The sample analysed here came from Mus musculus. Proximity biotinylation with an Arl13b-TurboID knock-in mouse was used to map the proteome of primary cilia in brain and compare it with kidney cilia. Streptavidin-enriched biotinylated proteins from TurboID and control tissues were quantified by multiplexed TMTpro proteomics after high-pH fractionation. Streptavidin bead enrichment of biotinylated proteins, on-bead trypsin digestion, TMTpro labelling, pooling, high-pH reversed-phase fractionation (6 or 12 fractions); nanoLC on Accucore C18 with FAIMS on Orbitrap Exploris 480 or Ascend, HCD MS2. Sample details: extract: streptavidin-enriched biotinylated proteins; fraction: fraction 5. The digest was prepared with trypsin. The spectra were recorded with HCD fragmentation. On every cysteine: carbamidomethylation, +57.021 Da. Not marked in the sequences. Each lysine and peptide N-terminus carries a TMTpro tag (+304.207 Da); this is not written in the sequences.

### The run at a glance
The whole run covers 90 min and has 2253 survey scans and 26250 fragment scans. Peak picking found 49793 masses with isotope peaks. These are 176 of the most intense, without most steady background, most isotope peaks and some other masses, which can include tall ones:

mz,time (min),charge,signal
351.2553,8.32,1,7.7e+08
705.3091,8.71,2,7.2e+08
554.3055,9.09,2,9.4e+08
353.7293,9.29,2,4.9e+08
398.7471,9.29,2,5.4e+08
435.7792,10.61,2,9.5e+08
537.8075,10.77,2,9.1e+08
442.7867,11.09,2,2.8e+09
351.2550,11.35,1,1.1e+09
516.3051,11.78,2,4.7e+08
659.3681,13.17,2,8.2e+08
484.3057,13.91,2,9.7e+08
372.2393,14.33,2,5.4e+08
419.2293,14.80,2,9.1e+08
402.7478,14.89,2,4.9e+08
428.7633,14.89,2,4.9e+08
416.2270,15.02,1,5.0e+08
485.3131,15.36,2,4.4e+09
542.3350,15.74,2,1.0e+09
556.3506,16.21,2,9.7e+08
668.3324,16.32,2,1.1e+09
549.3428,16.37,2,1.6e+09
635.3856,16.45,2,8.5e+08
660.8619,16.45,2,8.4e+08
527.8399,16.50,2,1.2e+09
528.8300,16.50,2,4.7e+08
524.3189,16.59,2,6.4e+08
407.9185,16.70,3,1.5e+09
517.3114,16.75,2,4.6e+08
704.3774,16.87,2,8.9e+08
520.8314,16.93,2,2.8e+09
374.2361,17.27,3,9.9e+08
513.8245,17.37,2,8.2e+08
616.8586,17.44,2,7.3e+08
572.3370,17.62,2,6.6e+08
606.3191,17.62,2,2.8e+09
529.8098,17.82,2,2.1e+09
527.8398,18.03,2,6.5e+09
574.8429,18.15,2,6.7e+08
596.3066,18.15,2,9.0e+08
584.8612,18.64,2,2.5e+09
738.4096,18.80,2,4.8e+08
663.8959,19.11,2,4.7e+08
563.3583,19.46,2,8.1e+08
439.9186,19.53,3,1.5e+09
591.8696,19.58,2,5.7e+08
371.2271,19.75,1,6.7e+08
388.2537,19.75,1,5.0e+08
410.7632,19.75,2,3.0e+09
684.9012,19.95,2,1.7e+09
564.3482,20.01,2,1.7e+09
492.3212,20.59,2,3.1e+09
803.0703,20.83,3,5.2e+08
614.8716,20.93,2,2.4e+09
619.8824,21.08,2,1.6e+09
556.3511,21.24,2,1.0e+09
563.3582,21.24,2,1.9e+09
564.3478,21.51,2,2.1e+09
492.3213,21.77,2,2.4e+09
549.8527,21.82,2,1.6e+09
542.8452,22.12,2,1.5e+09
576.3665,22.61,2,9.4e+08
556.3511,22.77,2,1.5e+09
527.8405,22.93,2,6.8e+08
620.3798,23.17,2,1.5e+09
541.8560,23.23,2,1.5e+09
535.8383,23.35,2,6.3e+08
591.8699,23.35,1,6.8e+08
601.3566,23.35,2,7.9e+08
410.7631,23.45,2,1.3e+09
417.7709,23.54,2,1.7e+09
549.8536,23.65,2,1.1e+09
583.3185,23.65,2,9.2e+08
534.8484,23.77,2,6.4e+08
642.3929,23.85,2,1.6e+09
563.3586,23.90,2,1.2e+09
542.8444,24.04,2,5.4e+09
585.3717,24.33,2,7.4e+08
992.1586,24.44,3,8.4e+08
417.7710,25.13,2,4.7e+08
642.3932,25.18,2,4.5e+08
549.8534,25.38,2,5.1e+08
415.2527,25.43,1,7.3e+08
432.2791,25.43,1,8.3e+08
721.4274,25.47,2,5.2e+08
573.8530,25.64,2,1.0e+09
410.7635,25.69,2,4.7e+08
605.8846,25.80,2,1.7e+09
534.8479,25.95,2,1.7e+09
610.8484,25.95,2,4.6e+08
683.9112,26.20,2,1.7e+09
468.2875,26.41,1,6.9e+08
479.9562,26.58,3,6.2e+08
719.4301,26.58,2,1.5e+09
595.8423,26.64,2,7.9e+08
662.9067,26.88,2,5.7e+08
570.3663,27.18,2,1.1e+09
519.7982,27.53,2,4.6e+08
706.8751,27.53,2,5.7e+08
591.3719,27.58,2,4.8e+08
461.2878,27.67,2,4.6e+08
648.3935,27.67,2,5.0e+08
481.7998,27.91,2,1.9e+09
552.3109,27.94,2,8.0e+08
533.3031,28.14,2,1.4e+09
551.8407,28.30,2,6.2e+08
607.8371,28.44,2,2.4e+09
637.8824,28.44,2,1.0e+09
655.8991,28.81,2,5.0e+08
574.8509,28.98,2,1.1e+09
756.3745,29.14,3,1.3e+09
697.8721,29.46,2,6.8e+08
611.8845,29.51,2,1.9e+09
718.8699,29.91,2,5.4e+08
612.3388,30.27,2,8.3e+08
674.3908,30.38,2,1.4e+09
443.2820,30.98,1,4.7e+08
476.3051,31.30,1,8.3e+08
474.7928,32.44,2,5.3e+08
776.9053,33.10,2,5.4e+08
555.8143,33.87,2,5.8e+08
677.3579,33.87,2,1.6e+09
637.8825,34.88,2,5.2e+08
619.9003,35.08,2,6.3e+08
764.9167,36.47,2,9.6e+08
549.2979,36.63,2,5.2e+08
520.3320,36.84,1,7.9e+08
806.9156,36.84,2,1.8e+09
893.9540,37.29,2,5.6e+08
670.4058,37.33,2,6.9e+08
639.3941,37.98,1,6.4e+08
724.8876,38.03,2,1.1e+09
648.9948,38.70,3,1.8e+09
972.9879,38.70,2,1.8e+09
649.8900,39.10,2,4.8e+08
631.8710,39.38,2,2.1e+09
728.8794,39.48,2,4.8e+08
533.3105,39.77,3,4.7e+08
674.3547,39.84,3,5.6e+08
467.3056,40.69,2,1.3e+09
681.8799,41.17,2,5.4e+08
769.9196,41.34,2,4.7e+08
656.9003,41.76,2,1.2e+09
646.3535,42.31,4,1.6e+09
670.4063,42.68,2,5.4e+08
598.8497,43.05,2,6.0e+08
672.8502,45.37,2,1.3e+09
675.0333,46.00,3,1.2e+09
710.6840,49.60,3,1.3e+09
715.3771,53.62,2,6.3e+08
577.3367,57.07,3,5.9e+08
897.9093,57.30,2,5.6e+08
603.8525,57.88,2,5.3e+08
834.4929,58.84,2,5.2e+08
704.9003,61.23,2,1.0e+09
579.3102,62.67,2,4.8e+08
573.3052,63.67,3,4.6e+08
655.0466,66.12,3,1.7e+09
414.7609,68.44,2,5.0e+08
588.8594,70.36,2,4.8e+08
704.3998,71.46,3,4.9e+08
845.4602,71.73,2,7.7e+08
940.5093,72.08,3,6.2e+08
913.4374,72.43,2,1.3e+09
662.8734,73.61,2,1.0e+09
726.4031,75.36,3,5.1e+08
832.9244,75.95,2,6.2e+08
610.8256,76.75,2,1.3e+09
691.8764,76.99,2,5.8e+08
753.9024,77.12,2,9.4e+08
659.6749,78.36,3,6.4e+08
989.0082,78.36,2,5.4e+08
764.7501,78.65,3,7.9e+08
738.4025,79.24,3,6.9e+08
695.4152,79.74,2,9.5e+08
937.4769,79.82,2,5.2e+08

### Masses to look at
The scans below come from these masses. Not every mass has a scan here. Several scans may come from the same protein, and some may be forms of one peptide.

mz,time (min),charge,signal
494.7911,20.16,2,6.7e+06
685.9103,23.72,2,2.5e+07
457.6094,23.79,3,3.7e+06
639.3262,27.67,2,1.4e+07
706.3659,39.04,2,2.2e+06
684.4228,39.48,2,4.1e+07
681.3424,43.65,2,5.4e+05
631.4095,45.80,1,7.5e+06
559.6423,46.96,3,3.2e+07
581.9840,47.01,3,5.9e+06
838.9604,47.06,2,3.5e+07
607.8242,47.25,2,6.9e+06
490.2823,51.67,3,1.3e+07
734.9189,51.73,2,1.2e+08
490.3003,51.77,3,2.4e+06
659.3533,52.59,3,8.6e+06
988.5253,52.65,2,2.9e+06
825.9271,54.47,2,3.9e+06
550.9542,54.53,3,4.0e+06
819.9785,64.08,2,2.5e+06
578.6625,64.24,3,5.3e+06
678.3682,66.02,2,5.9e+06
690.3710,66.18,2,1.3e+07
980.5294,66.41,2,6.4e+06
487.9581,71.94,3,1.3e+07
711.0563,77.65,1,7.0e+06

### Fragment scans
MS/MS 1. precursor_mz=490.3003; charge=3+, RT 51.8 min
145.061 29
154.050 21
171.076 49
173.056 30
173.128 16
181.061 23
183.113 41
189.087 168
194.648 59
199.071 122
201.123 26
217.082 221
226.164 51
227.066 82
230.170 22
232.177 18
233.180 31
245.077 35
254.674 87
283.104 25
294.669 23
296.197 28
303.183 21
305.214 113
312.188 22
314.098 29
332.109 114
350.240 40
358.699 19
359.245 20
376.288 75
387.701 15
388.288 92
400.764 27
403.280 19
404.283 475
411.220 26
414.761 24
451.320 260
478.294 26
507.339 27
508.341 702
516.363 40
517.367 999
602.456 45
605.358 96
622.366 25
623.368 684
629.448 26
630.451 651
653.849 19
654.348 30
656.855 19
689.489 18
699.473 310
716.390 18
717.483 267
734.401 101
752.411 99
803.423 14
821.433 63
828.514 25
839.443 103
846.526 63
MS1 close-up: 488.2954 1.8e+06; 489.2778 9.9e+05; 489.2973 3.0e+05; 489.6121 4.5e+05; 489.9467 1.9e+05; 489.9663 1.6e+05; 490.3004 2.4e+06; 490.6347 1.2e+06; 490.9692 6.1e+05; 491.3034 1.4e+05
Labelled peaks: 145.061 -> DG-CO internal; 173.056 -> DG internal; 173.128 -> LS-CO internal; 183.113 -> LS-H2O internal; 189.087 -> SE-CO internal; 199.071 -> SE-H2O internal; 201.123 -> LS internal; 217.082 -> SE internal; 226.164 -> y1²⁺; 227.066 -> ED-H2O internal; 245.077 -> ED internal; 254.674 -> y2²⁺; 303.183 -> y3-H2O²⁺; 305.214 -> whole tag; 312.188 -> y3²⁺; 314.098 -> SED-H2O internal; 332.109 -> SED internal; 376.288 -> a1; 404.283 -> b1; 411.220 -> y5-H2O²⁺; 451.320 -> y1; 508.341 -> y2; 517.367 -> b2; 602.456 -> a3; 605.358 -> y3-H2O; 623.368 -> y3; 630.451 -> b3; 689.489 -> a4; 699.473 -> b4-H2O; 717.483 -> b4; 734.401 -> y4-H2O; 752.411 -> y4; 821.433 -> y5-H2O; 828.514 -> b5-H2O; 839.443 -> y5; 846.526 -> b5
Putative peptide: VLLSEDGK
Posterior probability: 99%
From: WASH complex subunit 5 (Washc5, Q8C2E7)

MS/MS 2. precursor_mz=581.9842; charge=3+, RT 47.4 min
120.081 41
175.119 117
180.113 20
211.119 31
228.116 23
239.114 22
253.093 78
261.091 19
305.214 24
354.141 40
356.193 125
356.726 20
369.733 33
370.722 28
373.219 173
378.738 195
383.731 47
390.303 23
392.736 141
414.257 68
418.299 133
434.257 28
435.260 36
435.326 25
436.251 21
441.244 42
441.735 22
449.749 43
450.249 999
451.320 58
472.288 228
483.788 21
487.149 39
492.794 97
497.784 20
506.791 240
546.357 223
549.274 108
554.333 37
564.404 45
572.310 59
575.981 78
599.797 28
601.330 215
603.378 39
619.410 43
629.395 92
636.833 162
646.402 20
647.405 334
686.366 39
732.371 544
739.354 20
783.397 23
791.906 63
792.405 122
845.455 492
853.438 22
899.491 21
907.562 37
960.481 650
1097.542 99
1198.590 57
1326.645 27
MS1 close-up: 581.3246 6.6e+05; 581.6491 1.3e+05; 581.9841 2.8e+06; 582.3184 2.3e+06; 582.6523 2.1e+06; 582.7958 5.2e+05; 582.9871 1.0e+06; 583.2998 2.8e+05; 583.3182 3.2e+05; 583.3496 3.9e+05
Labelled peaks: 175.119 -> y1; 211.119 -> TH-CO internal; 239.114 -> TH internal; 253.093 -> HD internal; 261.091 -> ME internal; 305.214 -> whole tag; 354.141 -> THD internal; 356.193 -> y3-NH3; 373.219 -> y3; 383.731 -> b4-H2O²⁺; 390.303 -> a1; 392.736 -> b4²⁺; 418.299 -> b1; 441.244 -> b5-H2O²⁺; 441.735 -> b5-NH3²⁺; 450.249 -> b5²⁺; 472.288 -> y4; 497.784 -> b6-H2O²⁺; 506.791 -> b6²⁺; 546.357 -> b2; 549.274 -> y9²⁺; 572.310 -> b7²⁺; 575.981 -> precursor-H2O³⁺; 599.797 -> y10²⁺; 601.330 -> y5; 619.410 -> a3; 629.395 -> b3-H2O; 636.833 -> b8²⁺; 647.405 -> b3; 686.366 -> b9²⁺; 732.371 -> y6; 845.455 -> y7; 899.491 -> b5; 960.481 -> y8; 1097.542 -> y9; 1198.590 -> y10; 1326.645 -> y11
Putative peptide: LQTHDIMEVPTR
Posterior probability: 99%
From: WASH complex subunit 5 (Washc5, Q8C2E7)

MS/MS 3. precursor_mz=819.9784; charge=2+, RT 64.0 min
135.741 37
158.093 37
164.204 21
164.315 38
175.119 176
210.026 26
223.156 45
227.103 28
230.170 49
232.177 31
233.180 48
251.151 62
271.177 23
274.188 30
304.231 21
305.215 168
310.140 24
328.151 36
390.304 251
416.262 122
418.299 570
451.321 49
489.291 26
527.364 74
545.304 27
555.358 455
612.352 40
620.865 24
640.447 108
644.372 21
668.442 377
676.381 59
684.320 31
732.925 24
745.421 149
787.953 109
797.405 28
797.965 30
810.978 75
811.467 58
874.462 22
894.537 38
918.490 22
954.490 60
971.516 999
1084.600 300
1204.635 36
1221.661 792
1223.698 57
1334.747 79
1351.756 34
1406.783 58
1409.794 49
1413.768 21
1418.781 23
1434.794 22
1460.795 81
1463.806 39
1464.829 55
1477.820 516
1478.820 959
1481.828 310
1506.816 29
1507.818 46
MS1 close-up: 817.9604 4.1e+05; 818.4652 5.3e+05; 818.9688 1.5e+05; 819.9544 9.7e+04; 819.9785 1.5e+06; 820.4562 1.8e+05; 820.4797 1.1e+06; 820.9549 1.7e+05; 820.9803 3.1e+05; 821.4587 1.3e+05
Labelled peaks: 158.093 -> y1-NH3; 175.119 -> y1; 223.156 -> HL-CO internal; 227.103 -> PE internal; 251.151 -> HL internal; 271.177 -> y2-NH3; 305.215 -> whole tag; 310.140 -> PET-H2O internal; 328.151 -> PET internal; 390.304 -> a1; 416.262 -> y3; 418.299 -> b1; 489.291 -> b6-H2O²⁺; 527.364 -> a2; 545.304 -> y4; 555.358 -> b2; 612.352 -> b8²⁺; 640.447 -> a3; 644.372 -> y5; 668.442 -> b3; 676.381 -> b9²⁺; 684.320 -> PETVEQ internal; 732.925 -> b10²⁺; 745.421 -> y6; 810.978 -> precursor-H2O²⁺; 811.467 -> precursor-NH3²⁺; 874.462 -> y7; 894.537 -> b5; 954.490 -> y8-NH3; 971.516 -> y8; 1084.600 -> y9; 1204.635 -> y10-NH3; 1221.661 -> y10; 1223.698 -> b8; 1351.756 -> b9; 1464.829 -> b10
Putative peptide: IHLPETVEQLR
Posterior probability: 99%
From: Peripheral plasma membrane protein CASK (Cask, O70589)

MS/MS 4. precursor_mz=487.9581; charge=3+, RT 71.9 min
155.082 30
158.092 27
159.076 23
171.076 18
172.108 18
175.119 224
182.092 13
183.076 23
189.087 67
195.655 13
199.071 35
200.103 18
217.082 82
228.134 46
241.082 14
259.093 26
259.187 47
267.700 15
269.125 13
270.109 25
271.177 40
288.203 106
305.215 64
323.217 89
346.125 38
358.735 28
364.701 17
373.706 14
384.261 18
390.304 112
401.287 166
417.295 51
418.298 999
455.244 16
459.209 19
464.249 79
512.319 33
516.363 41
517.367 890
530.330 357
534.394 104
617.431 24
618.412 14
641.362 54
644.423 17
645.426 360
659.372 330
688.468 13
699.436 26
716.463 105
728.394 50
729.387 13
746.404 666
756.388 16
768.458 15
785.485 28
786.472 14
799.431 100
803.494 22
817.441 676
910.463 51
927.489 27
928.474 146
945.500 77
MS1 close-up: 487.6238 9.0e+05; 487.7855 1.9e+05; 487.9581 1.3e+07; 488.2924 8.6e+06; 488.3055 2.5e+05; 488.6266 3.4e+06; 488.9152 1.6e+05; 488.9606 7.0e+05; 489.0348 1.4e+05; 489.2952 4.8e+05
Labelled peaks: 158.092 -> y1-NH3; 159.076 -> AS internal; 172.108 -> QA-CO internal; 175.119 -> y1; 189.087 -> SE-CO internal; 199.071 -> SE-H2O internal; 200.103 -> QA internal; 217.082 -> SE internal; 228.134 -> VQ internal; 241.082 -> EE-H2O internal; 259.093 -> EE internal; 271.177 -> y2-NH3; 288.203 -> y2; 305.215 -> whole tag; 346.125 -> SEE internal; 364.701 -> y6-H2O²⁺; 373.706 -> y6²⁺; 384.261 -> y3-NH3; 390.304 -> a1; 401.287 -> y3; 418.298 -> b1; 459.209 -> SEEL internal; 464.249 -> y8-H2O²⁺; 512.319 -> y4-H2O; 517.367 -> b2; 530.330 -> y4; 617.431 -> a3; 641.362 -> y5-H2O; 645.426 -> b3; 659.372 -> y5; 688.468 -> a4; 699.436 -> b4-NH3; 716.463 -> b4; 728.394 -> y6-H2O; 746.404 -> y6; 785.485 -> b5-H2O; 786.472 -> b5-NH3; 799.431 -> y7-H2O; 803.494 -> b5; 817.441 -> y7; 927.489 -> y8-H2O; 928.474 -> y8-NH3; 945.500 -> y8
Putative peptide: LVQASEELLR
Posterior probability: 99%
From: Nucleoside diphosphate kinase 3 (Nme3, Q9WV85)

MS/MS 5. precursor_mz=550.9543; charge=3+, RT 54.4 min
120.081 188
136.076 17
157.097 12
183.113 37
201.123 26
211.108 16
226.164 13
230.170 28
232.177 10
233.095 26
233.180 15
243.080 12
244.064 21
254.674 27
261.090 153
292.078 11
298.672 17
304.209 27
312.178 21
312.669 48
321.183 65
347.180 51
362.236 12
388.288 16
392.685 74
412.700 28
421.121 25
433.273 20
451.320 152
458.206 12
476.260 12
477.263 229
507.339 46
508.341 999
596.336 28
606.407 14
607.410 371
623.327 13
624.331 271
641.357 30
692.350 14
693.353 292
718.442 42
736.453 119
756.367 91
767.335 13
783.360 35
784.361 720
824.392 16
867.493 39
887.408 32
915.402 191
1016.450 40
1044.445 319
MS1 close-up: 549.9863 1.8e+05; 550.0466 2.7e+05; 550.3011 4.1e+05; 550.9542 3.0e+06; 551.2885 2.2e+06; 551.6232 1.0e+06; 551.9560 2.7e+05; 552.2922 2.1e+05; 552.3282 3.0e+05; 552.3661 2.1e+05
Labelled peaks: 120.081 -> imm(F); 157.097 -> VG internal; 226.164 -> y1²⁺; 233.095 -> ME-CO internal; 243.080 -> ME-H2O internal; 254.674 -> y2²⁺; 261.090 -> ME internal; 292.078 -> CM internal; 304.209 -> y3²⁺; 362.236 -> b1; 421.121 -> CME internal; 451.320 -> y1; 477.263 -> b2; 508.341 -> y2; 596.336 -> a3; 607.410 -> y3; 624.331 -> b3; 718.442 -> y4-H2O; 736.453 -> y4; 756.367 -> a4; 784.361 -> b4; 867.493 -> y5; 887.408 -> a5; 915.402 -> b5; 1016.450 -> a6; 1044.445 -> b6
Putative peptide: GDFCMEVGK
Posterior probability: 99%
From: Nucleoside diphosphate kinase 3 (Nme3, Q9WV85)

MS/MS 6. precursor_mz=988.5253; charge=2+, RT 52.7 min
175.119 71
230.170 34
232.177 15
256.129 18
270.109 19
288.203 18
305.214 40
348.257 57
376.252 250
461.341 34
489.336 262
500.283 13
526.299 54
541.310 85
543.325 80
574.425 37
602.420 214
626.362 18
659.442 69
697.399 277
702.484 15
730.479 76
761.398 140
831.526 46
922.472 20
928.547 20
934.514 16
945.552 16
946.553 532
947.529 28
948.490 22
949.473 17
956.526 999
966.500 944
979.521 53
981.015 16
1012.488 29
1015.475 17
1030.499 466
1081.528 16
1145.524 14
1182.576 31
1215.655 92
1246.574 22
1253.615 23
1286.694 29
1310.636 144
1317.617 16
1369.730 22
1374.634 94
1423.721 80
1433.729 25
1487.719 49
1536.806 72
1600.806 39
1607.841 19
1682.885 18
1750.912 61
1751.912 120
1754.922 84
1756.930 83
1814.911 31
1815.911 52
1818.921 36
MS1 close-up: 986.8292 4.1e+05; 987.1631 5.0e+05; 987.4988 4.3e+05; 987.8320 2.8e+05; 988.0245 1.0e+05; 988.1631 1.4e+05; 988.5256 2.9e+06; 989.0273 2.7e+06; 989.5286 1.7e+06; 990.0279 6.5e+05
Labelled peaks: 175.119 -> y1; 256.129 -> PGT internal; 270.109 -> DPG internal; 288.203 -> y2; 305.214 -> whole tag; 348.257 -> a1; 376.252 -> b1; 461.341 -> a2; 489.336 -> b2; 526.299 -> y5-NH3; 543.325 -> y5; 574.425 -> a3; 602.420 -> b3; 626.362 -> y6-CH4SO; 659.442 -> b4; 697.399 -> y7-CH4SO; 702.484 -> a5; 730.479 -> b5; 761.398 -> y7; 831.526 -> b6; 928.547 -> b7-H2O; 946.553 -> b7; 956.526 -> precursor-CH4SO²⁺; 966.500 -> y10-CH4SO; 979.521 -> precursor-H2O²⁺; 1012.488 -> y10-H2O; 1030.499 -> y10; 1081.528 -> y11-CH4SO; 1145.524 -> y11; 1182.576 -> y12-CH4SO; 1215.655 -> b10; 1246.574 -> y12; 1253.615 -> y13-CH4SO; 1286.694 -> b11; 1310.636 -> y14-CH4SO; 1317.617 -> y13; 1369.730 -> b12-CH4SO; 1374.634 -> y14; 1423.721 -> y15-CH4SO; 1433.729 -> b12; 1487.719 -> y15; 1536.806 -> y16-CH4SO; 1600.806 -> y16
Putative peptide: ALIGATDPGDAM[Oxidation]PGTIR
Posterior probability: 99%
From: Nucleoside diphosphate kinase 3 (Nme3, Q9WV85)

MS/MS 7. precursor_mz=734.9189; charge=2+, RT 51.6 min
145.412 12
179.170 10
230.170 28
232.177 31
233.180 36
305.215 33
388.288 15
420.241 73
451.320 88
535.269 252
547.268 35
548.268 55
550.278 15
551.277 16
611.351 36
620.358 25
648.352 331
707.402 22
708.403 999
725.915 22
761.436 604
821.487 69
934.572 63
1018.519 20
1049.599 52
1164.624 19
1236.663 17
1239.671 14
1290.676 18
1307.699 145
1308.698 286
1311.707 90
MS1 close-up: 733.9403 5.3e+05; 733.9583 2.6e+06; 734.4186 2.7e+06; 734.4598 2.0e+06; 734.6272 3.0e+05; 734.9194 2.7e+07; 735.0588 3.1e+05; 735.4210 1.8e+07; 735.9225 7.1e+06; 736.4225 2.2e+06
Labelled peaks: 305.215 -> whole tag; 420.241 -> b1; 451.320 -> y1; 535.269 -> b2; 611.351 -> y2; 620.358 -> a3; 648.352 -> b3; 708.403 -> y3; 725.915 -> precursor-H2O²⁺; 761.436 -> b4; 821.487 -> y4; 934.572 -> y5; 1018.519 -> b6; 1049.599 -> y6
Putative peptide: DDLIPCK
Posterior probability: 99%
From: Peripheral plasma membrane protein CASK (Cask, O70589)

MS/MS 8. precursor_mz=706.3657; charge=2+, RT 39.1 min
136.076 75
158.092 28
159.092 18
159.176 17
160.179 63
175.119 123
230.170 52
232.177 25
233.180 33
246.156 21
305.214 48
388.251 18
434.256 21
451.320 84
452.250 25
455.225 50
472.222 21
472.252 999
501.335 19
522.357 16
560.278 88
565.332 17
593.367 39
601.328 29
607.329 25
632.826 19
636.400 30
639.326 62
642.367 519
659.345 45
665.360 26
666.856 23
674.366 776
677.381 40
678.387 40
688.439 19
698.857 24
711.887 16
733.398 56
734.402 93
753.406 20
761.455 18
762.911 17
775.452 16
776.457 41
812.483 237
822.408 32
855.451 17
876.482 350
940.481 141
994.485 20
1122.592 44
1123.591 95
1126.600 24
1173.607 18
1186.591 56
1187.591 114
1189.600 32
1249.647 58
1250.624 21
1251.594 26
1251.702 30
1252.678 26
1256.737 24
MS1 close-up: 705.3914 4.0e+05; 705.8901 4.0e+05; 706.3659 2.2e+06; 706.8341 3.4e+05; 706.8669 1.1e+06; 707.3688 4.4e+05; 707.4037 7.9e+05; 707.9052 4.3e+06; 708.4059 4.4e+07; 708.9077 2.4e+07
Labelled peaks: 158.092 -> y1-NH3; 175.119 -> y1; 305.214 -> whole tag; 452.250 -> b1; 455.225 -> y4-NH3; 472.252 -> y4; 501.335 -> b2-CH4SO; 565.332 -> b2; 674.366 -> precursor-CH4SO²⁺; 761.455 -> b4-CH4SO; 876.482 -> b5-CH4SO; 940.481 -> b5; 1173.607 -> b8-CH4SO
Putative peptide: M[Oxidation]LM[Oxidation]LDPAER
Posterior probability: 95%
From: Peripheral plasma membrane protein CASK (Cask, O70589)

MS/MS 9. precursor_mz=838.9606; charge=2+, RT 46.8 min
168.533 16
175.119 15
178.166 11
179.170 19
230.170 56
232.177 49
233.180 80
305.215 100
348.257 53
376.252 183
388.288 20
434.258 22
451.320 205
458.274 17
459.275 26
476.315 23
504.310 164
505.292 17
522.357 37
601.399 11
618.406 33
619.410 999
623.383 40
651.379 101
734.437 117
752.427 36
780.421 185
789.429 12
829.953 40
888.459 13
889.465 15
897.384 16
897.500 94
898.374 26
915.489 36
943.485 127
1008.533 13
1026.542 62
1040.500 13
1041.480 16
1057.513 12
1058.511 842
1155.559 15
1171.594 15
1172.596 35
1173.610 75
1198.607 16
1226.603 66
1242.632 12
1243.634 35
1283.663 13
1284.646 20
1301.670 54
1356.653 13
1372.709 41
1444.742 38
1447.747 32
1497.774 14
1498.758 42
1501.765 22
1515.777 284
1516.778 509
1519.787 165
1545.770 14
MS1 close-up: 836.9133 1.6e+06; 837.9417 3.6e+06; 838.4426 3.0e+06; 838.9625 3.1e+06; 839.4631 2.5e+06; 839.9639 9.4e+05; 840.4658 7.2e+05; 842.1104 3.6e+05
Labelled peaks: 305.215 -> whole tag; 348.257 -> a1; 376.252 -> b1; 451.320 -> y1; 476.315 -> a2; 504.310 -> b2; 522.357 -> y2; 601.399 -> y3-H2O; 619.410 -> y3; 623.383 -> a3; 651.379 -> b3; 734.437 -> y4; 752.427 -> a4; 780.421 -> b4; 829.953 -> precursor-H2O²⁺; 897.500 -> y5; 915.489 -> a5; 943.485 -> b5; 1008.533 -> y6-H2O; 1026.542 -> y6; 1040.500 -> b6-H2O; 1041.480 -> b6-NH3; 1058.511 -> b6; 1155.559 -> b7; 1173.610 -> y7; 1198.607 -> a8; 1226.603 -> b8; 1283.663 -> y8-H2O; 1284.646 -> y8-NH3; 1301.670 -> y8
Putative peptide: AQFEYDPAK
Posterior probability: 99%
From: Peripheral plasma membrane protein CASK (Cask, O70589)

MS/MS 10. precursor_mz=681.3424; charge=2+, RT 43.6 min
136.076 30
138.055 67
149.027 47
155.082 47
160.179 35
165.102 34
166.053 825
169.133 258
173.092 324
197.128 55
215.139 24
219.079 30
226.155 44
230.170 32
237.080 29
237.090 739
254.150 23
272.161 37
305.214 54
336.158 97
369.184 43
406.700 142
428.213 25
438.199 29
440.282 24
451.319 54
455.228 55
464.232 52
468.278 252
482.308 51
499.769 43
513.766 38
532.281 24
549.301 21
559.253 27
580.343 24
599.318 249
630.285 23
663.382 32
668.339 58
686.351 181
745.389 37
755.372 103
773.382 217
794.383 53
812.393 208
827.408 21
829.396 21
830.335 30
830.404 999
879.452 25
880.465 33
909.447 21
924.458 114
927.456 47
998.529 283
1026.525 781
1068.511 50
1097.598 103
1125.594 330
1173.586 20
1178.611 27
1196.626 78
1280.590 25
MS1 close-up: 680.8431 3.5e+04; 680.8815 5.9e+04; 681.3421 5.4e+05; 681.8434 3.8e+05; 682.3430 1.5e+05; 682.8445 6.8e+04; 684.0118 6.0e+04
Labelled peaks: 136.076 -> imm(Y); 155.082 -> GP internal; 166.053 -> y1; 169.133 -> PV-CO internal; 173.092 -> y2-CH4SO; 197.128 -> PV internal; 219.079 -> y2-H2O; 237.090 -> y2; 254.150 -> GPV internal; 272.161 -> y3-CH4SO; 305.214 -> whole tag; 336.158 -> y3; 440.282 -> a1; 468.278 -> b1; 532.281 -> y5; 599.318 -> b2; 668.339 -> b3-H2O; 686.351 -> b3; 745.389 -> a4; 755.372 -> b4-H2O; 773.382 -> b4; 812.393 -> b5-H2O; 830.404 -> b5; 909.447 -> b6-H2O; 927.456 -> b6; 998.529 -> a7; 1026.525 -> b7; 1097.598 -> a8; 1125.594 -> b8; 1178.611 -> b9-H2O; 1196.626 -> b9
Putative peptide: YMSSGPVVAM[Oxidation]
Posterior probability: 99%
From: Nucleoside diphosphate kinase 3 (Nme3, Q9WV85) (or a close relative)

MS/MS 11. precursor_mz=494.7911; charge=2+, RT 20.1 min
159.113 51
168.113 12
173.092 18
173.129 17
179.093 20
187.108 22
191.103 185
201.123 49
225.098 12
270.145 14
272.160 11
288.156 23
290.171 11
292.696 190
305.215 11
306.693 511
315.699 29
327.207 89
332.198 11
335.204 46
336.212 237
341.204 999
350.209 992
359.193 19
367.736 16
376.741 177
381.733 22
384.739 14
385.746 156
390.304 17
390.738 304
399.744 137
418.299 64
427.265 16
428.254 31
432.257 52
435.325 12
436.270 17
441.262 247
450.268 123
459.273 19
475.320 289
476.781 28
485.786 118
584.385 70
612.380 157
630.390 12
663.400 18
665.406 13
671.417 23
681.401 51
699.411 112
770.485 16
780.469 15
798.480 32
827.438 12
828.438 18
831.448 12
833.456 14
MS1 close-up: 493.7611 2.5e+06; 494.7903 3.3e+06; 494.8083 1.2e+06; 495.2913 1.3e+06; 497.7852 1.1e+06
Labelled peaks: 159.113 -> SV-CO internal; 173.092 -> y2-H2O; 173.129 -> VT-CO internal; 187.108 -> SV internal; 191.103 -> y2; 201.123 -> VT internal; 225.098 -> HS internal; 270.145 -> SVT-H2O internal; 272.160 -> y3-H2O; 288.156 -> SVT internal; 290.171 -> y3; 305.215 -> whole tag; 341.204 -> b4-H2O²⁺; 350.209 -> b4²⁺; 359.193 -> y4-H2O; 390.304 -> a1; 390.738 -> b5-H2O²⁺; 399.744 -> b5²⁺; 418.299 -> b1; 441.262 -> b6-H2O²⁺; 450.268 -> b6²⁺; 475.320 -> b2; 485.786 -> precursor-H2O²⁺; 584.385 -> a3; 612.380 -> b3; 671.417 -> a4; 681.401 -> b4-H2O; 699.411 -> b4; 770.485 -> a5; 780.469 -> b5-H2O; 798.480 -> b5
Putative peptide: LGHSVTA
Posterior probability: 98%
From: Sideroflexin-3 (Sfxn3, Q91V61)

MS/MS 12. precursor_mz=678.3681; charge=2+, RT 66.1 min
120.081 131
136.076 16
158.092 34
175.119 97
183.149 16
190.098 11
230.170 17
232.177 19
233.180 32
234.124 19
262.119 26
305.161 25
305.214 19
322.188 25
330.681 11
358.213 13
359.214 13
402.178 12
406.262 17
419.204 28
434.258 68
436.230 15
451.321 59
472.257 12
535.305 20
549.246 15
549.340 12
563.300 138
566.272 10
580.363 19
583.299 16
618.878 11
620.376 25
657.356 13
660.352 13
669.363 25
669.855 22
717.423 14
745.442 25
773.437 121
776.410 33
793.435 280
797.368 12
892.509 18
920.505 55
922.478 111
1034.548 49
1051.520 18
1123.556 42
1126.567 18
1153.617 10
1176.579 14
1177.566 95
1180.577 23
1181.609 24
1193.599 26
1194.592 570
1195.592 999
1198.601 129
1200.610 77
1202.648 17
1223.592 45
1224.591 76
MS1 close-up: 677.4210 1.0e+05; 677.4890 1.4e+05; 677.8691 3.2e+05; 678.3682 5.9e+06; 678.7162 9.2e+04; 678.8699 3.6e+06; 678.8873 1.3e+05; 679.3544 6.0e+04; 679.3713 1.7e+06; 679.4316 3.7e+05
Labelled peaks: 120.081 -> imm(F); 158.092 -> y1-NH3; 175.119 -> y1; 305.161 -> y2-NH3; 305.214 -> whole tag; 322.188 -> y2; 358.213 -> PLF internal; 406.262 -> a1; 419.204 -> y3-NH3; 434.258 -> b1; 436.230 -> y3; 472.257 -> PLFN internal; 535.305 -> a2; 563.300 -> b2; 566.272 -> y4-NH3; 583.299 -> y4; 660.352 -> b3; 669.363 -> precursor-H2O²⁺; 669.855 -> precursor-NH3²⁺; 745.442 -> a4; 773.437 -> b4; 776.410 -> y6-NH3; 793.435 -> y6; 892.509 -> a5; 920.505 -> b5; 922.478 -> y7; 1034.548 -> b6; 1153.617 -> a7; 1181.609 -> b7
Putative peptide: EEPLFNFR
Posterior probability: 99%
From: Gem-associated protein 5 (Gemin5, Q8BX17)

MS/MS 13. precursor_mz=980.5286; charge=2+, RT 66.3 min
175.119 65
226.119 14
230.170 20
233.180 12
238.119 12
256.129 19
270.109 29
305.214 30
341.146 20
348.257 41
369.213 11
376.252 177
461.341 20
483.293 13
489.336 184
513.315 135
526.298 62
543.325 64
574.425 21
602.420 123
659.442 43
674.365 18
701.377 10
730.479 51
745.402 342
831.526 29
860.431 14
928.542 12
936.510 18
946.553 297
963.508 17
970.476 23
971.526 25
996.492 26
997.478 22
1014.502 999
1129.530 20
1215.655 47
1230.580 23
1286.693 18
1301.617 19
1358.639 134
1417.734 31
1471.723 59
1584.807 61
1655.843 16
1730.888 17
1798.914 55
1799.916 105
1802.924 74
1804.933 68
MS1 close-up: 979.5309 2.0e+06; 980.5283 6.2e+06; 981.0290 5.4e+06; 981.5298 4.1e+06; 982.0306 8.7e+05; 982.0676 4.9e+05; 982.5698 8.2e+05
Relative to scan 6, the neutral mass is about 15.99 Da lighter. The peaks in common include scan 6's b4, b5, b6, b7, b10, b11, y1 and y5. Shifted by that mass: scan 6's b12 to 1417.734, y7 to 745.402, y10 to 1014.502, y11 to 1129.530, y12 to 1230.580.
Labelled peaks: 175.119 -> y1; 238.119 -> PGT-H2O internal; 256.129 -> PGT internal; 270.109 -> DPG internal; 305.214 -> whole tag; 341.146 -> PGDA internal; 348.257 -> a1; 369.213 -> PGTI internal; 376.252 -> b1; 461.341 -> a2; 489.336 -> b2; 526.298 -> y5-NH3; 543.325 -> y5; 574.425 -> a3; 602.420 -> b3; 659.442 -> b4; 674.365 -> y6; 730.479 -> b5; 745.402 -> y7; 831.526 -> b6; 860.431 -> y8; 928.542 -> b7-H2O; 946.553 -> b7; 971.526 -> precursor-H2O²⁺; 996.492 -> y10-H2O; 997.478 -> y10-NH3; 1014.502 -> y10; 1129.530 -> y11; 1215.655 -> b10; 1230.580 -> y12; 1286.693 -> b11; 1301.617 -> y13; 1358.639 -> y14; 1417.734 -> b12; 1471.723 -> y15; 1584.807 -> y16
Putative peptide: ALIGATDPGDAMPGTIR
Posterior probability: 99%
From: Nucleoside diphosphate kinase 3 (Nme3, Q9WV85)

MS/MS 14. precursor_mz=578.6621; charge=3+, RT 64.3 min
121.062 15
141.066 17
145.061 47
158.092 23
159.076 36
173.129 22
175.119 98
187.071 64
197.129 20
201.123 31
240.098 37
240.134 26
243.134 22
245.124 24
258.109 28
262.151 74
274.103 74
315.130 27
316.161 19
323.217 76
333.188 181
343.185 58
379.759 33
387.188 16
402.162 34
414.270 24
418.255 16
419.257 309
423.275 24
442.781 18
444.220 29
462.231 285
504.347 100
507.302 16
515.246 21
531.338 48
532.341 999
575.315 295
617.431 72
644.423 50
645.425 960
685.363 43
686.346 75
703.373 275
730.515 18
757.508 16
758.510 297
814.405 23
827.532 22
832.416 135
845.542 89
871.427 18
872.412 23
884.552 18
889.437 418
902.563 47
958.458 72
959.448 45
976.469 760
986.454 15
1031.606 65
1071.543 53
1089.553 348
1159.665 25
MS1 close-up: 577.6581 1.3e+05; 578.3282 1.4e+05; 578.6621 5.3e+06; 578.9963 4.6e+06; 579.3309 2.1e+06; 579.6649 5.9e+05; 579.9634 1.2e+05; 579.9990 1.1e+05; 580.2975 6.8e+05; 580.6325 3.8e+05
Labelled peaks: 141.066 -> AS-H2O internal; 145.061 -> SG internal; 158.092 -> y1-NH3; 159.076 -> AS internal; 173.129 -> LS-CO internal; 175.119 -> y1; 187.071 -> GE internal; 201.123 -> LS internal; 240.098 -> EQ-H2O internal; 243.134 -> LE internal; 245.124 -> y2-NH3; 258.109 -> EQ internal; 262.151 -> y2; 274.103 -> SGE internal; 315.130 -> GEQ internal; 316.161 -> y3-NH3; 333.188 -> y3; 343.185 -> y6-H2O²⁺; 387.188 -> LSGE internal; 402.162 -> SGEQ internal; 419.257 -> b1; 444.220 -> y4-H2O; 462.231 -> y4; 504.347 -> a2; 532.341 -> b2; 575.315 -> y5; 617.431 -> a3; 645.425 -> b3; 685.363 -> y6-H2O; 686.346 -> y6-NH3; 703.373 -> y6; 730.515 -> a4; 758.510 -> b4; 814.405 -> y7-H2O; 827.532 -> b5-H2O; 832.416 -> y7; 845.542 -> b5; 871.427 -> y8-H2O; 872.412 -> y8-NH3; 884.552 -> b6-H2O; 889.437 -> y8; 902.563 -> b6; 958.458 -> y9-H2O; 959.448 -> y9-NH3; 976.469 -> y9; 1031.606 -> b7; 1071.543 -> y10-H2O; 1089.553 -> y10; 1159.665 -> b8
Putative peptide: NLLLSGEQLEASR
Posterior probability: 99%
From: Sideroflexin-3 (Sfxn3, Q91V61)

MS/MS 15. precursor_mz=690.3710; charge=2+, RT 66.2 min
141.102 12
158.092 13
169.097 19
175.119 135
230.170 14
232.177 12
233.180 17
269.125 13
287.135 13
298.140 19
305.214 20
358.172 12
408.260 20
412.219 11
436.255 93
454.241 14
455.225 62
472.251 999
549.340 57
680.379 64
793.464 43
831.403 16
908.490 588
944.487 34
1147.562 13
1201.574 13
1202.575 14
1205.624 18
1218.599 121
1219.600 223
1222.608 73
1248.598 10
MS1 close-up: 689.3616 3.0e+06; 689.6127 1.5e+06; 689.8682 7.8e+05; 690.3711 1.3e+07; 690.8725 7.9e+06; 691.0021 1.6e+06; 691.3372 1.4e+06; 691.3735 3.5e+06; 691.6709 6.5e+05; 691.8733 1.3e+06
Relative to scan 8, the neutral mass is about 31.99 Da lighter. The peaks in common include that scan's y1 and y4. Moved by the same mass: that scan's b5 to 908.490.
Labelled peaks: 141.102 -> PA-CO internal; 158.092 -> y1-NH3; 169.097 -> PA internal; 175.119 -> y1; 287.135 -> y2-NH3; 298.140 -> PAE internal; 305.214 -> whole tag; 358.172 -> y3-NH3; 408.260 -> a1; 436.255 -> b1; 454.241 -> y4-H2O; 455.225 -> y4-NH3; 472.251 -> y4; 549.340 -> b2; 680.379 -> b3; 793.464 -> b4; 831.403 -> y7; 908.490 -> b5; 944.487 -> y8; 1205.624 -> b8
Putative peptide: MLMLDPAER
Posterior probability: 99%
From: Peripheral plasma membrane protein CASK (Cask, O70589)

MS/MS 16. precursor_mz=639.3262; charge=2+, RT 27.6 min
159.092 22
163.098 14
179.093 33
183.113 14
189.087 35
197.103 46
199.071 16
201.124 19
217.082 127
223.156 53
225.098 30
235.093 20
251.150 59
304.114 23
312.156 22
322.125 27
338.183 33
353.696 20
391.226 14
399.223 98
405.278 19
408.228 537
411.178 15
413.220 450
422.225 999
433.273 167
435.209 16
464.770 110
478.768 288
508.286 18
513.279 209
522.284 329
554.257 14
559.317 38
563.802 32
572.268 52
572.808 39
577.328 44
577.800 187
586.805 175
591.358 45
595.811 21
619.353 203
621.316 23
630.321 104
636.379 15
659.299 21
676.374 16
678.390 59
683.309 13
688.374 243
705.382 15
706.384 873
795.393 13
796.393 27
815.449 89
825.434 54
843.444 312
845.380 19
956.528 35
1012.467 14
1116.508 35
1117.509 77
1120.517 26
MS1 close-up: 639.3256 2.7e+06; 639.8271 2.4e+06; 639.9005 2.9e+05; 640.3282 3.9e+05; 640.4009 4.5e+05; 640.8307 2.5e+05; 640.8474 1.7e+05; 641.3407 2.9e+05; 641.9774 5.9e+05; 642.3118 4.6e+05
Labelled peaks: 159.092 -> imm(W); 183.113 -> IS-H2O internal; 197.103 -> SH-CO internal; 201.124 -> IS internal; 217.082 -> y2-H2O; 223.156 -> HI-CO internal; 225.098 -> SH internal; 235.093 -> y2; 251.150 -> HI internal; 304.114 -> y3-H2O; 322.125 -> y3; 338.183 -> SHI internal; 405.278 -> a1; 411.178 -> WSH internal; 413.220 -> b4-H2O²⁺; 422.225 -> b4²⁺; 433.273 -> b1; 435.209 -> y4; 478.768 -> b5²⁺; 513.279 -> b6-H2O²⁺; 522.284 -> b6²⁺; 554.257 -> y5-H2O; 572.268 -> y5; 577.800 -> b7-H2O²⁺; 586.805 -> b7²⁺; 591.358 -> a2; 619.353 -> b2; 630.321 -> precursor-H2O²⁺; 659.299 -> y6; 678.390 -> a3; 688.374 -> b3-H2O; 706.384 -> b3; 815.449 -> a4; 825.434 -> b4-H2O; 843.444 -> b4; 845.380 -> y7; 956.528 -> b5
Putative peptide: QWSHISES
Posterior probability: 99%
From: Peripheral plasma membrane protein CASK (Cask, O70589)

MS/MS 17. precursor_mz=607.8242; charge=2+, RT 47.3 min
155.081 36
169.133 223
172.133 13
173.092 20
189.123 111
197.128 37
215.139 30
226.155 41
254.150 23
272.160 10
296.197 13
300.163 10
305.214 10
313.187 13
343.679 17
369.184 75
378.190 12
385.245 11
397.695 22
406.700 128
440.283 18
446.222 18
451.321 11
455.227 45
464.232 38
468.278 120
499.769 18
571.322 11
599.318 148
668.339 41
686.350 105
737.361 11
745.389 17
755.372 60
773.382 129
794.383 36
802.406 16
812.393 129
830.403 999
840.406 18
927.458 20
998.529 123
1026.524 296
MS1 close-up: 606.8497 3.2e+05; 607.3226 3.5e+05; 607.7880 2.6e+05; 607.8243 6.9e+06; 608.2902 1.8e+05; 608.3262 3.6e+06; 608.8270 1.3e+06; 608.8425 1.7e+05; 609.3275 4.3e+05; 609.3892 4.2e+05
Compared with scan 10, the neutral mass is about 147.04 Da lighter. The peaks in common include that scan's b1, b2, b3, b4, b5, b6 and b7. Moved by the same mass: scan 10's y3 to 189.123 (y2 here), y5 to 385.245 (y4 here).
Labelled peaks: 155.081 -> GP internal; 169.133 -> PV-CO internal; 189.123 -> y2; 197.128 -> PV internal; 254.150 -> GPV internal; 296.197 -> PVV internal; 305.214 -> whole tag; 385.245 -> y4; 440.283 -> a1; 468.278 -> b1; 571.322 -> a2; 599.318 -> b2; 668.339 -> b3-H2O; 686.350 -> b3; 745.389 -> a4; 755.372 -> b4-H2O; 773.382 -> b4; 802.406 -> a5; 812.393 -> b5-H2O; 830.403 -> b5; 927.458 -> b6; 998.529 -> a7; 1026.524 -> b7
Putative peptide: YMSSGPVVA
Posterior probability: 99%
From: Nucleoside diphosphate kinase 3 (Nme3, Q9WV85) (or a close relative)

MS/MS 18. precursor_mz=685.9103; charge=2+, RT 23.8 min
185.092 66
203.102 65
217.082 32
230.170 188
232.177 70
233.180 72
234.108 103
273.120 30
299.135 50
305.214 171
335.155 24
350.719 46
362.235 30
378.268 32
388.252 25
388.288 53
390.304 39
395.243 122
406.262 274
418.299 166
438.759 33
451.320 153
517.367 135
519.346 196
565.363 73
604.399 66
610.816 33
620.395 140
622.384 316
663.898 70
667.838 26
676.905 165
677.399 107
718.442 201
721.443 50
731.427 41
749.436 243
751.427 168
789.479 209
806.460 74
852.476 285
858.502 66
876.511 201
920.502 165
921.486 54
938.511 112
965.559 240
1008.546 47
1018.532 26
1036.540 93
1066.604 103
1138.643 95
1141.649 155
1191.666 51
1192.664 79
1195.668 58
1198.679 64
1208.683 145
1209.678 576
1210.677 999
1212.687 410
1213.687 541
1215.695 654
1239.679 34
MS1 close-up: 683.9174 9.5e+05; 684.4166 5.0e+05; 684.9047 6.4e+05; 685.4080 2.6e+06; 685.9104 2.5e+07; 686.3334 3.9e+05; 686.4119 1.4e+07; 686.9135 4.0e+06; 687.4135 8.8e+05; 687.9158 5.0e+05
Labelled peaks: 305.214 -> whole tag; 378.268 -> a1; 406.262 -> b1; 451.320 -> y1; 519.346 -> b2; 565.363 -> y2; 620.395 -> b3; 622.384 -> y3; 676.905 -> precursor-H2O²⁺; 677.399 -> precursor-NH3²⁺; 721.443 -> a4; 731.427 -> b4-H2O; 749.436 -> b4; 751.427 -> y4; 806.460 -> b5; 852.476 -> y5; 920.502 -> b6; 965.559 -> y6
Putative peptide: TLTEGNK
Posterior probability: 99%
From: Enoyl-CoA hydratase, mitochondrial (Echs1, Q8BH95)

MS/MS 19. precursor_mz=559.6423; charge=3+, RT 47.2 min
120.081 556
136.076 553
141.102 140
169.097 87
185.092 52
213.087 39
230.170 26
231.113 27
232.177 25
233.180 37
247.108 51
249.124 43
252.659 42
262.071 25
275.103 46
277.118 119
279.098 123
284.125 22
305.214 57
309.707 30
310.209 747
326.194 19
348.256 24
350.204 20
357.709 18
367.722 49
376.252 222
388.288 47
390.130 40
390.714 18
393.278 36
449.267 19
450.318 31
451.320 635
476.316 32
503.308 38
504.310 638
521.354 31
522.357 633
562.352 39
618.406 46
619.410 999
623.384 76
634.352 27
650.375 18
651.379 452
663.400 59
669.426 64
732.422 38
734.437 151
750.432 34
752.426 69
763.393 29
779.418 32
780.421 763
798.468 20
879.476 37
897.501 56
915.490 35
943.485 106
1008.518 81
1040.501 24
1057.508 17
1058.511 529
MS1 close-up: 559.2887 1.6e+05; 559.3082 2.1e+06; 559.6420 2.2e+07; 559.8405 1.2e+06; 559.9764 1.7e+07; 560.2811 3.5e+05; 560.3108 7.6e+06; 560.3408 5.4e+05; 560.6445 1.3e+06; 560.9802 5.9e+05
The same neutral mass as scan 9, in a different charge state and at about the same time. Recurring here: scan 9's b4, b5, b6, y1, y2, y3, y4 and y5.
Labelled peaks: 120.081 -> imm(F); 136.076 -> imm(Y); 141.102 -> PA-CO internal; 169.097 -> PA internal; 185.092 -> DP-CO internal; 213.087 -> DP internal; 249.124 -> FE-CO internal; 277.118 -> FE internal; 279.098 -> YD internal; 284.125 -> DPA internal; 305.214 -> whole tag; 310.209 -> y3²⁺; 348.256 -> a1; 367.722 -> y4²⁺; 376.252 -> b1; 451.320 -> y1; 476.316 -> a2; 504.310 -> b2; 522.357 -> y2; 619.410 -> y3; 623.384 -> a3; 634.352 -> b3-NH3; 651.379 -> b3; 734.437 -> y4; 752.426 -> a4; 763.393 -> b4-NH3; 780.421 -> b4; 897.501 -> y5; 915.490 -> a5; 943.485 -> b5; 1040.501 -> b6-H2O; 1058.511 -> b6
Putative peptide: AQFEYDPAK
Posterior probability: 99%
From: Peripheral plasma membrane protein CASK (Cask, O70589)

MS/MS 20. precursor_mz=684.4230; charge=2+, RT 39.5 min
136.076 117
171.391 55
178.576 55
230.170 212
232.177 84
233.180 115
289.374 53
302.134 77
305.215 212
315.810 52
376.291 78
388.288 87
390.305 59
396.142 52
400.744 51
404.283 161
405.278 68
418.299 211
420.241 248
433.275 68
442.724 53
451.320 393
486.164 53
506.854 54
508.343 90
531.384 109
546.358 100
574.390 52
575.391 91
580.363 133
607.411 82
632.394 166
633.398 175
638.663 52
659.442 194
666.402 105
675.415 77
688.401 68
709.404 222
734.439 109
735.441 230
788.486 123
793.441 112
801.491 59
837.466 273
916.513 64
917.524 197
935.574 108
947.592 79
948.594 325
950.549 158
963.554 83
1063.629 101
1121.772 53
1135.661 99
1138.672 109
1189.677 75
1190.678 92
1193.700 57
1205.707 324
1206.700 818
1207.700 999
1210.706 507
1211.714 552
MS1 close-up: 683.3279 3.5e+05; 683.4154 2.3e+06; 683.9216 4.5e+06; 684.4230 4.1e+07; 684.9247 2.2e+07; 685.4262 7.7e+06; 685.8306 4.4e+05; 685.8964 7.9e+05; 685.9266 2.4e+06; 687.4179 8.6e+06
Labelled peaks: 305.215 -> whole tag; 390.305 -> a1; 418.299 -> b1; 451.320 -> y1; 531.384 -> b2; 580.363 -> y2; 659.442 -> b4; 675.415 -> precursor-H2O²⁺; 709.404 -> y3; 788.486 -> b5; 837.466 -> y5; 917.524 -> b6; 950.549 -> y6
Putative peptide: LIGAEEK
Posterior probability: 40%
Also possible: LLGAEEK, 5%
From: Amyloid beta precursor like protein 2 (Aplp2, Q06335) (or a close relative), if the peptide is right

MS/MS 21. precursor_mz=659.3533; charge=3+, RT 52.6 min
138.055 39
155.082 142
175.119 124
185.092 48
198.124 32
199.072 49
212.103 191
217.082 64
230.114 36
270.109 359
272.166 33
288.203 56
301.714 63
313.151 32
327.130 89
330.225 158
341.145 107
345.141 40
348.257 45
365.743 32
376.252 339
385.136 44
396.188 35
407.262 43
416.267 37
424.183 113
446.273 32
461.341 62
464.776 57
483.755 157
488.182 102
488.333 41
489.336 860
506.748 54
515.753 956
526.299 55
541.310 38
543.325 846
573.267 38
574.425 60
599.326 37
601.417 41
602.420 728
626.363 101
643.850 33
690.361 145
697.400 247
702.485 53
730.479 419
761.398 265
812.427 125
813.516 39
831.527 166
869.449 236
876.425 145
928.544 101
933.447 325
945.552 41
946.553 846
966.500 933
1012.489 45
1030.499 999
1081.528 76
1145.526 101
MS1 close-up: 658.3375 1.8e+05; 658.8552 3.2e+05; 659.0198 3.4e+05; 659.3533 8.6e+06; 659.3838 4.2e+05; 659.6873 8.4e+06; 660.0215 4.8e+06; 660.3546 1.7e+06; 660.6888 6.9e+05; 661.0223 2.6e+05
Same neutral mass as scan 6, in a different charge state and at about the same time. Recurring here: scan 6's b6, b7, y1, y2, y5, y7, y10 and y11.
Labelled peaks: 155.082 -> PG internal; 175.119 -> y1; 199.072 -> TD-H2O internal; 212.103 -> GAT-H2O internal; 217.082 -> TD internal; 230.114 -> GAT internal; 270.109 -> DPG internal; 272.166 -> y5²⁺; 288.203 -> y2; 341.145 -> PGDA internal; 345.141 -> GATD internal; 348.257 -> a1; 376.252 -> b1; 385.136 -> DPGD internal; 446.273 -> y4; 461.341 -> a2; 483.755 -> y10-CH4SO²⁺; 488.182 -> PGDAM[Oxidation] internal; 489.336 -> b2; 506.748 -> y10-H2O²⁺; 515.753 -> y10²⁺; 526.299 -> y5-NH3; 543.325 -> y5; 573.267 -> y11²⁺; 574.425 -> a3; 602.420 -> b3; 626.363 -> y6-CH4SO; 690.361 -> y6; 697.400 -> y7-CH4SO; 702.485 -> a5; 730.479 -> b5; 761.398 -> y7; 812.427 -> y8-CH4SO; 813.516 -> b6-H2O; 831.527 -> b6; 869.449 -> y9-CH4SO; 876.425 -> y8; 928.544 -> b7-H2O; 933.447 -> y9; 946.553 -> b7; 966.500 -> y10-CH4SO; 1012.489 -> y10-H2O; 1030.499 -> y10; 1081.528 -> y11-CH4SO; 1145.526 -> y11
Putative peptide: ALIGATDPGDAM[Oxidation]PGTIR
Posterior probability: 99%
From: Nucleoside diphosphate kinase 3 (Nme3, Q9WV85)

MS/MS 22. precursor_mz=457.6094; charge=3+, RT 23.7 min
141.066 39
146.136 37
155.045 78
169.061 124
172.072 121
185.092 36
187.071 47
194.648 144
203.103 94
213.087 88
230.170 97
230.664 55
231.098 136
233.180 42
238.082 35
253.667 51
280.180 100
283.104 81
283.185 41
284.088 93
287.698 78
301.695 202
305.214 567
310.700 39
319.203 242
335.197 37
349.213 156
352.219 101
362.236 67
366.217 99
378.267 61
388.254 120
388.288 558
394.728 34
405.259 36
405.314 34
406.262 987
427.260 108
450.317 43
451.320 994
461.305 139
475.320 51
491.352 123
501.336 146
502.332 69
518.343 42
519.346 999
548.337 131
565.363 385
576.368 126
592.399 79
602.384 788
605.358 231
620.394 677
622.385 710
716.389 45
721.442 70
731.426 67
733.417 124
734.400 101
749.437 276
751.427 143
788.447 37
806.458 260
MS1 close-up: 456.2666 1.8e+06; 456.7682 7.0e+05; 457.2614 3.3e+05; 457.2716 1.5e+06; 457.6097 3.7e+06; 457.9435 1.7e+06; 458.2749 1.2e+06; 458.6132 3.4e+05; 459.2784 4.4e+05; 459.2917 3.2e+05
Same neutral mass as scan 18, in a different charge state and at about the same time. Shared peaks include that scan's b2, b3, b4, b5, y1, y2, y3 and y4.
Labelled peaks: 169.061 -> EG-H2O internal; 172.072 -> GN internal; 187.071 -> EG internal; 203.103 -> TE-CO internal; 213.087 -> TE-H2O internal; 231.098 -> TE internal; 283.185 -> y2²⁺; 305.214 -> whole tag; 378.267 -> a1; 406.262 -> b1; 451.320 -> y1; 491.352 -> a2; 501.336 -> b2-H2O; 519.346 -> b2; 548.337 -> y2-NH3; 565.363 -> y2; 592.399 -> a3; 602.384 -> b3-H2O; 605.358 -> y3-NH3; 620.394 -> b3; 622.385 -> y3; 721.442 -> a4; 731.426 -> b4-H2O; 733.417 -> y4-H2O; 734.400 -> y4-NH3; 749.437 -> b4; 751.427 -> y4; 788.447 -> b5-H2O; 806.458 -> b5
Putative peptide: TLTEGNK
Posterior probability: 99%
From: Enoyl-CoA hydratase, mitochondrial (Echs1, Q8BH95)

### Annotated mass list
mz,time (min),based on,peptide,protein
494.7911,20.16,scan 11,LGHSVTA,Sfxn3
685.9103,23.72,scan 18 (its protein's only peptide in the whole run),TLTEGNK,Echs1 (rests on one peptide)
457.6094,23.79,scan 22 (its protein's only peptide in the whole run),TLTEGNK,Echs1 (rests on one peptide)
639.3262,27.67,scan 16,QWSHISES,Cask
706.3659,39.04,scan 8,M[Oxidation]LM[Oxidation]LDPAER,Cask
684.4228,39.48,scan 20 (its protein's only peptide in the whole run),LIGAEEK (only a guess),"Aplp2 (or a close relative), if the peptide is right (rests on one peptide)"
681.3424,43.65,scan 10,YMSSGPVVAM[Oxidation],Nme3 (or a close relative)
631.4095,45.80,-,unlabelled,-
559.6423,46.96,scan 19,AQFEYDPAK,Cask
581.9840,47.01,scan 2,LQTHDIMEVPTR,Washc5
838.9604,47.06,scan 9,AQFEYDPAK,Cask
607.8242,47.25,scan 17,YMSSGPVVA,Nme3 (or a close relative)
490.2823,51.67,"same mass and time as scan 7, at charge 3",DDLIPCK,Cask
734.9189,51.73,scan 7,DDLIPCK,Cask
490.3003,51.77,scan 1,VLLSEDGK,Washc5
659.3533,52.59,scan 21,ALIGATDPGDAM[Oxidation]PGTIR,Nme3
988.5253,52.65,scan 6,ALIGATDPGDAM[Oxidation]PGTIR,Nme3
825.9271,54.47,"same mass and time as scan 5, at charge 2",GDFCMEVGK,Nme3
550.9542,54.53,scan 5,GDFCMEVGK,Nme3
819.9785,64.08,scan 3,IHLPETVEQLR,Cask
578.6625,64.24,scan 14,NLLLSGEQLEASR,Sfxn3
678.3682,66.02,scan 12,EEPLFNFR,Gemin5
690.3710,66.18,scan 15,MLMLDPAER,Cask
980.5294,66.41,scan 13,ALIGATDPGDAMPGTIR,Nme3
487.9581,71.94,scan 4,LVQASEELLR,Nme3
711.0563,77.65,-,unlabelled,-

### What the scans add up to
- Scans 1 and 2: 2 peptides of WASH complex subunit 5 (Washc5, Q8C2E7). These scans cover residues 129-136 and 644-655 of its 1159 residues.
- Scans 3, 7, 8, 9, 15, 16 and 19: 5 peptides of Peripheral plasma membrane protein CASK (Cask, O70589). These scans cover residues 241-248, 256-264, 286-296 and 619-634 of its 926 residues.
- Scans 4, 5, 6, 10, 13, 17 and 21: 5 peptides of Nucleoside diphosphate kinase 3 (Nme3, Q9WV85). These scans cover residues 57-66, 84-93 and 106-131 of its 169 residues. 2 of the peptides could also come from a close relative.
- Scans 11 and 14: 2 peptides of Sideroflexin-3 (Sfxn3, Q91V61). These scans cover residues 35-47 and 214-220 of its 321 residues.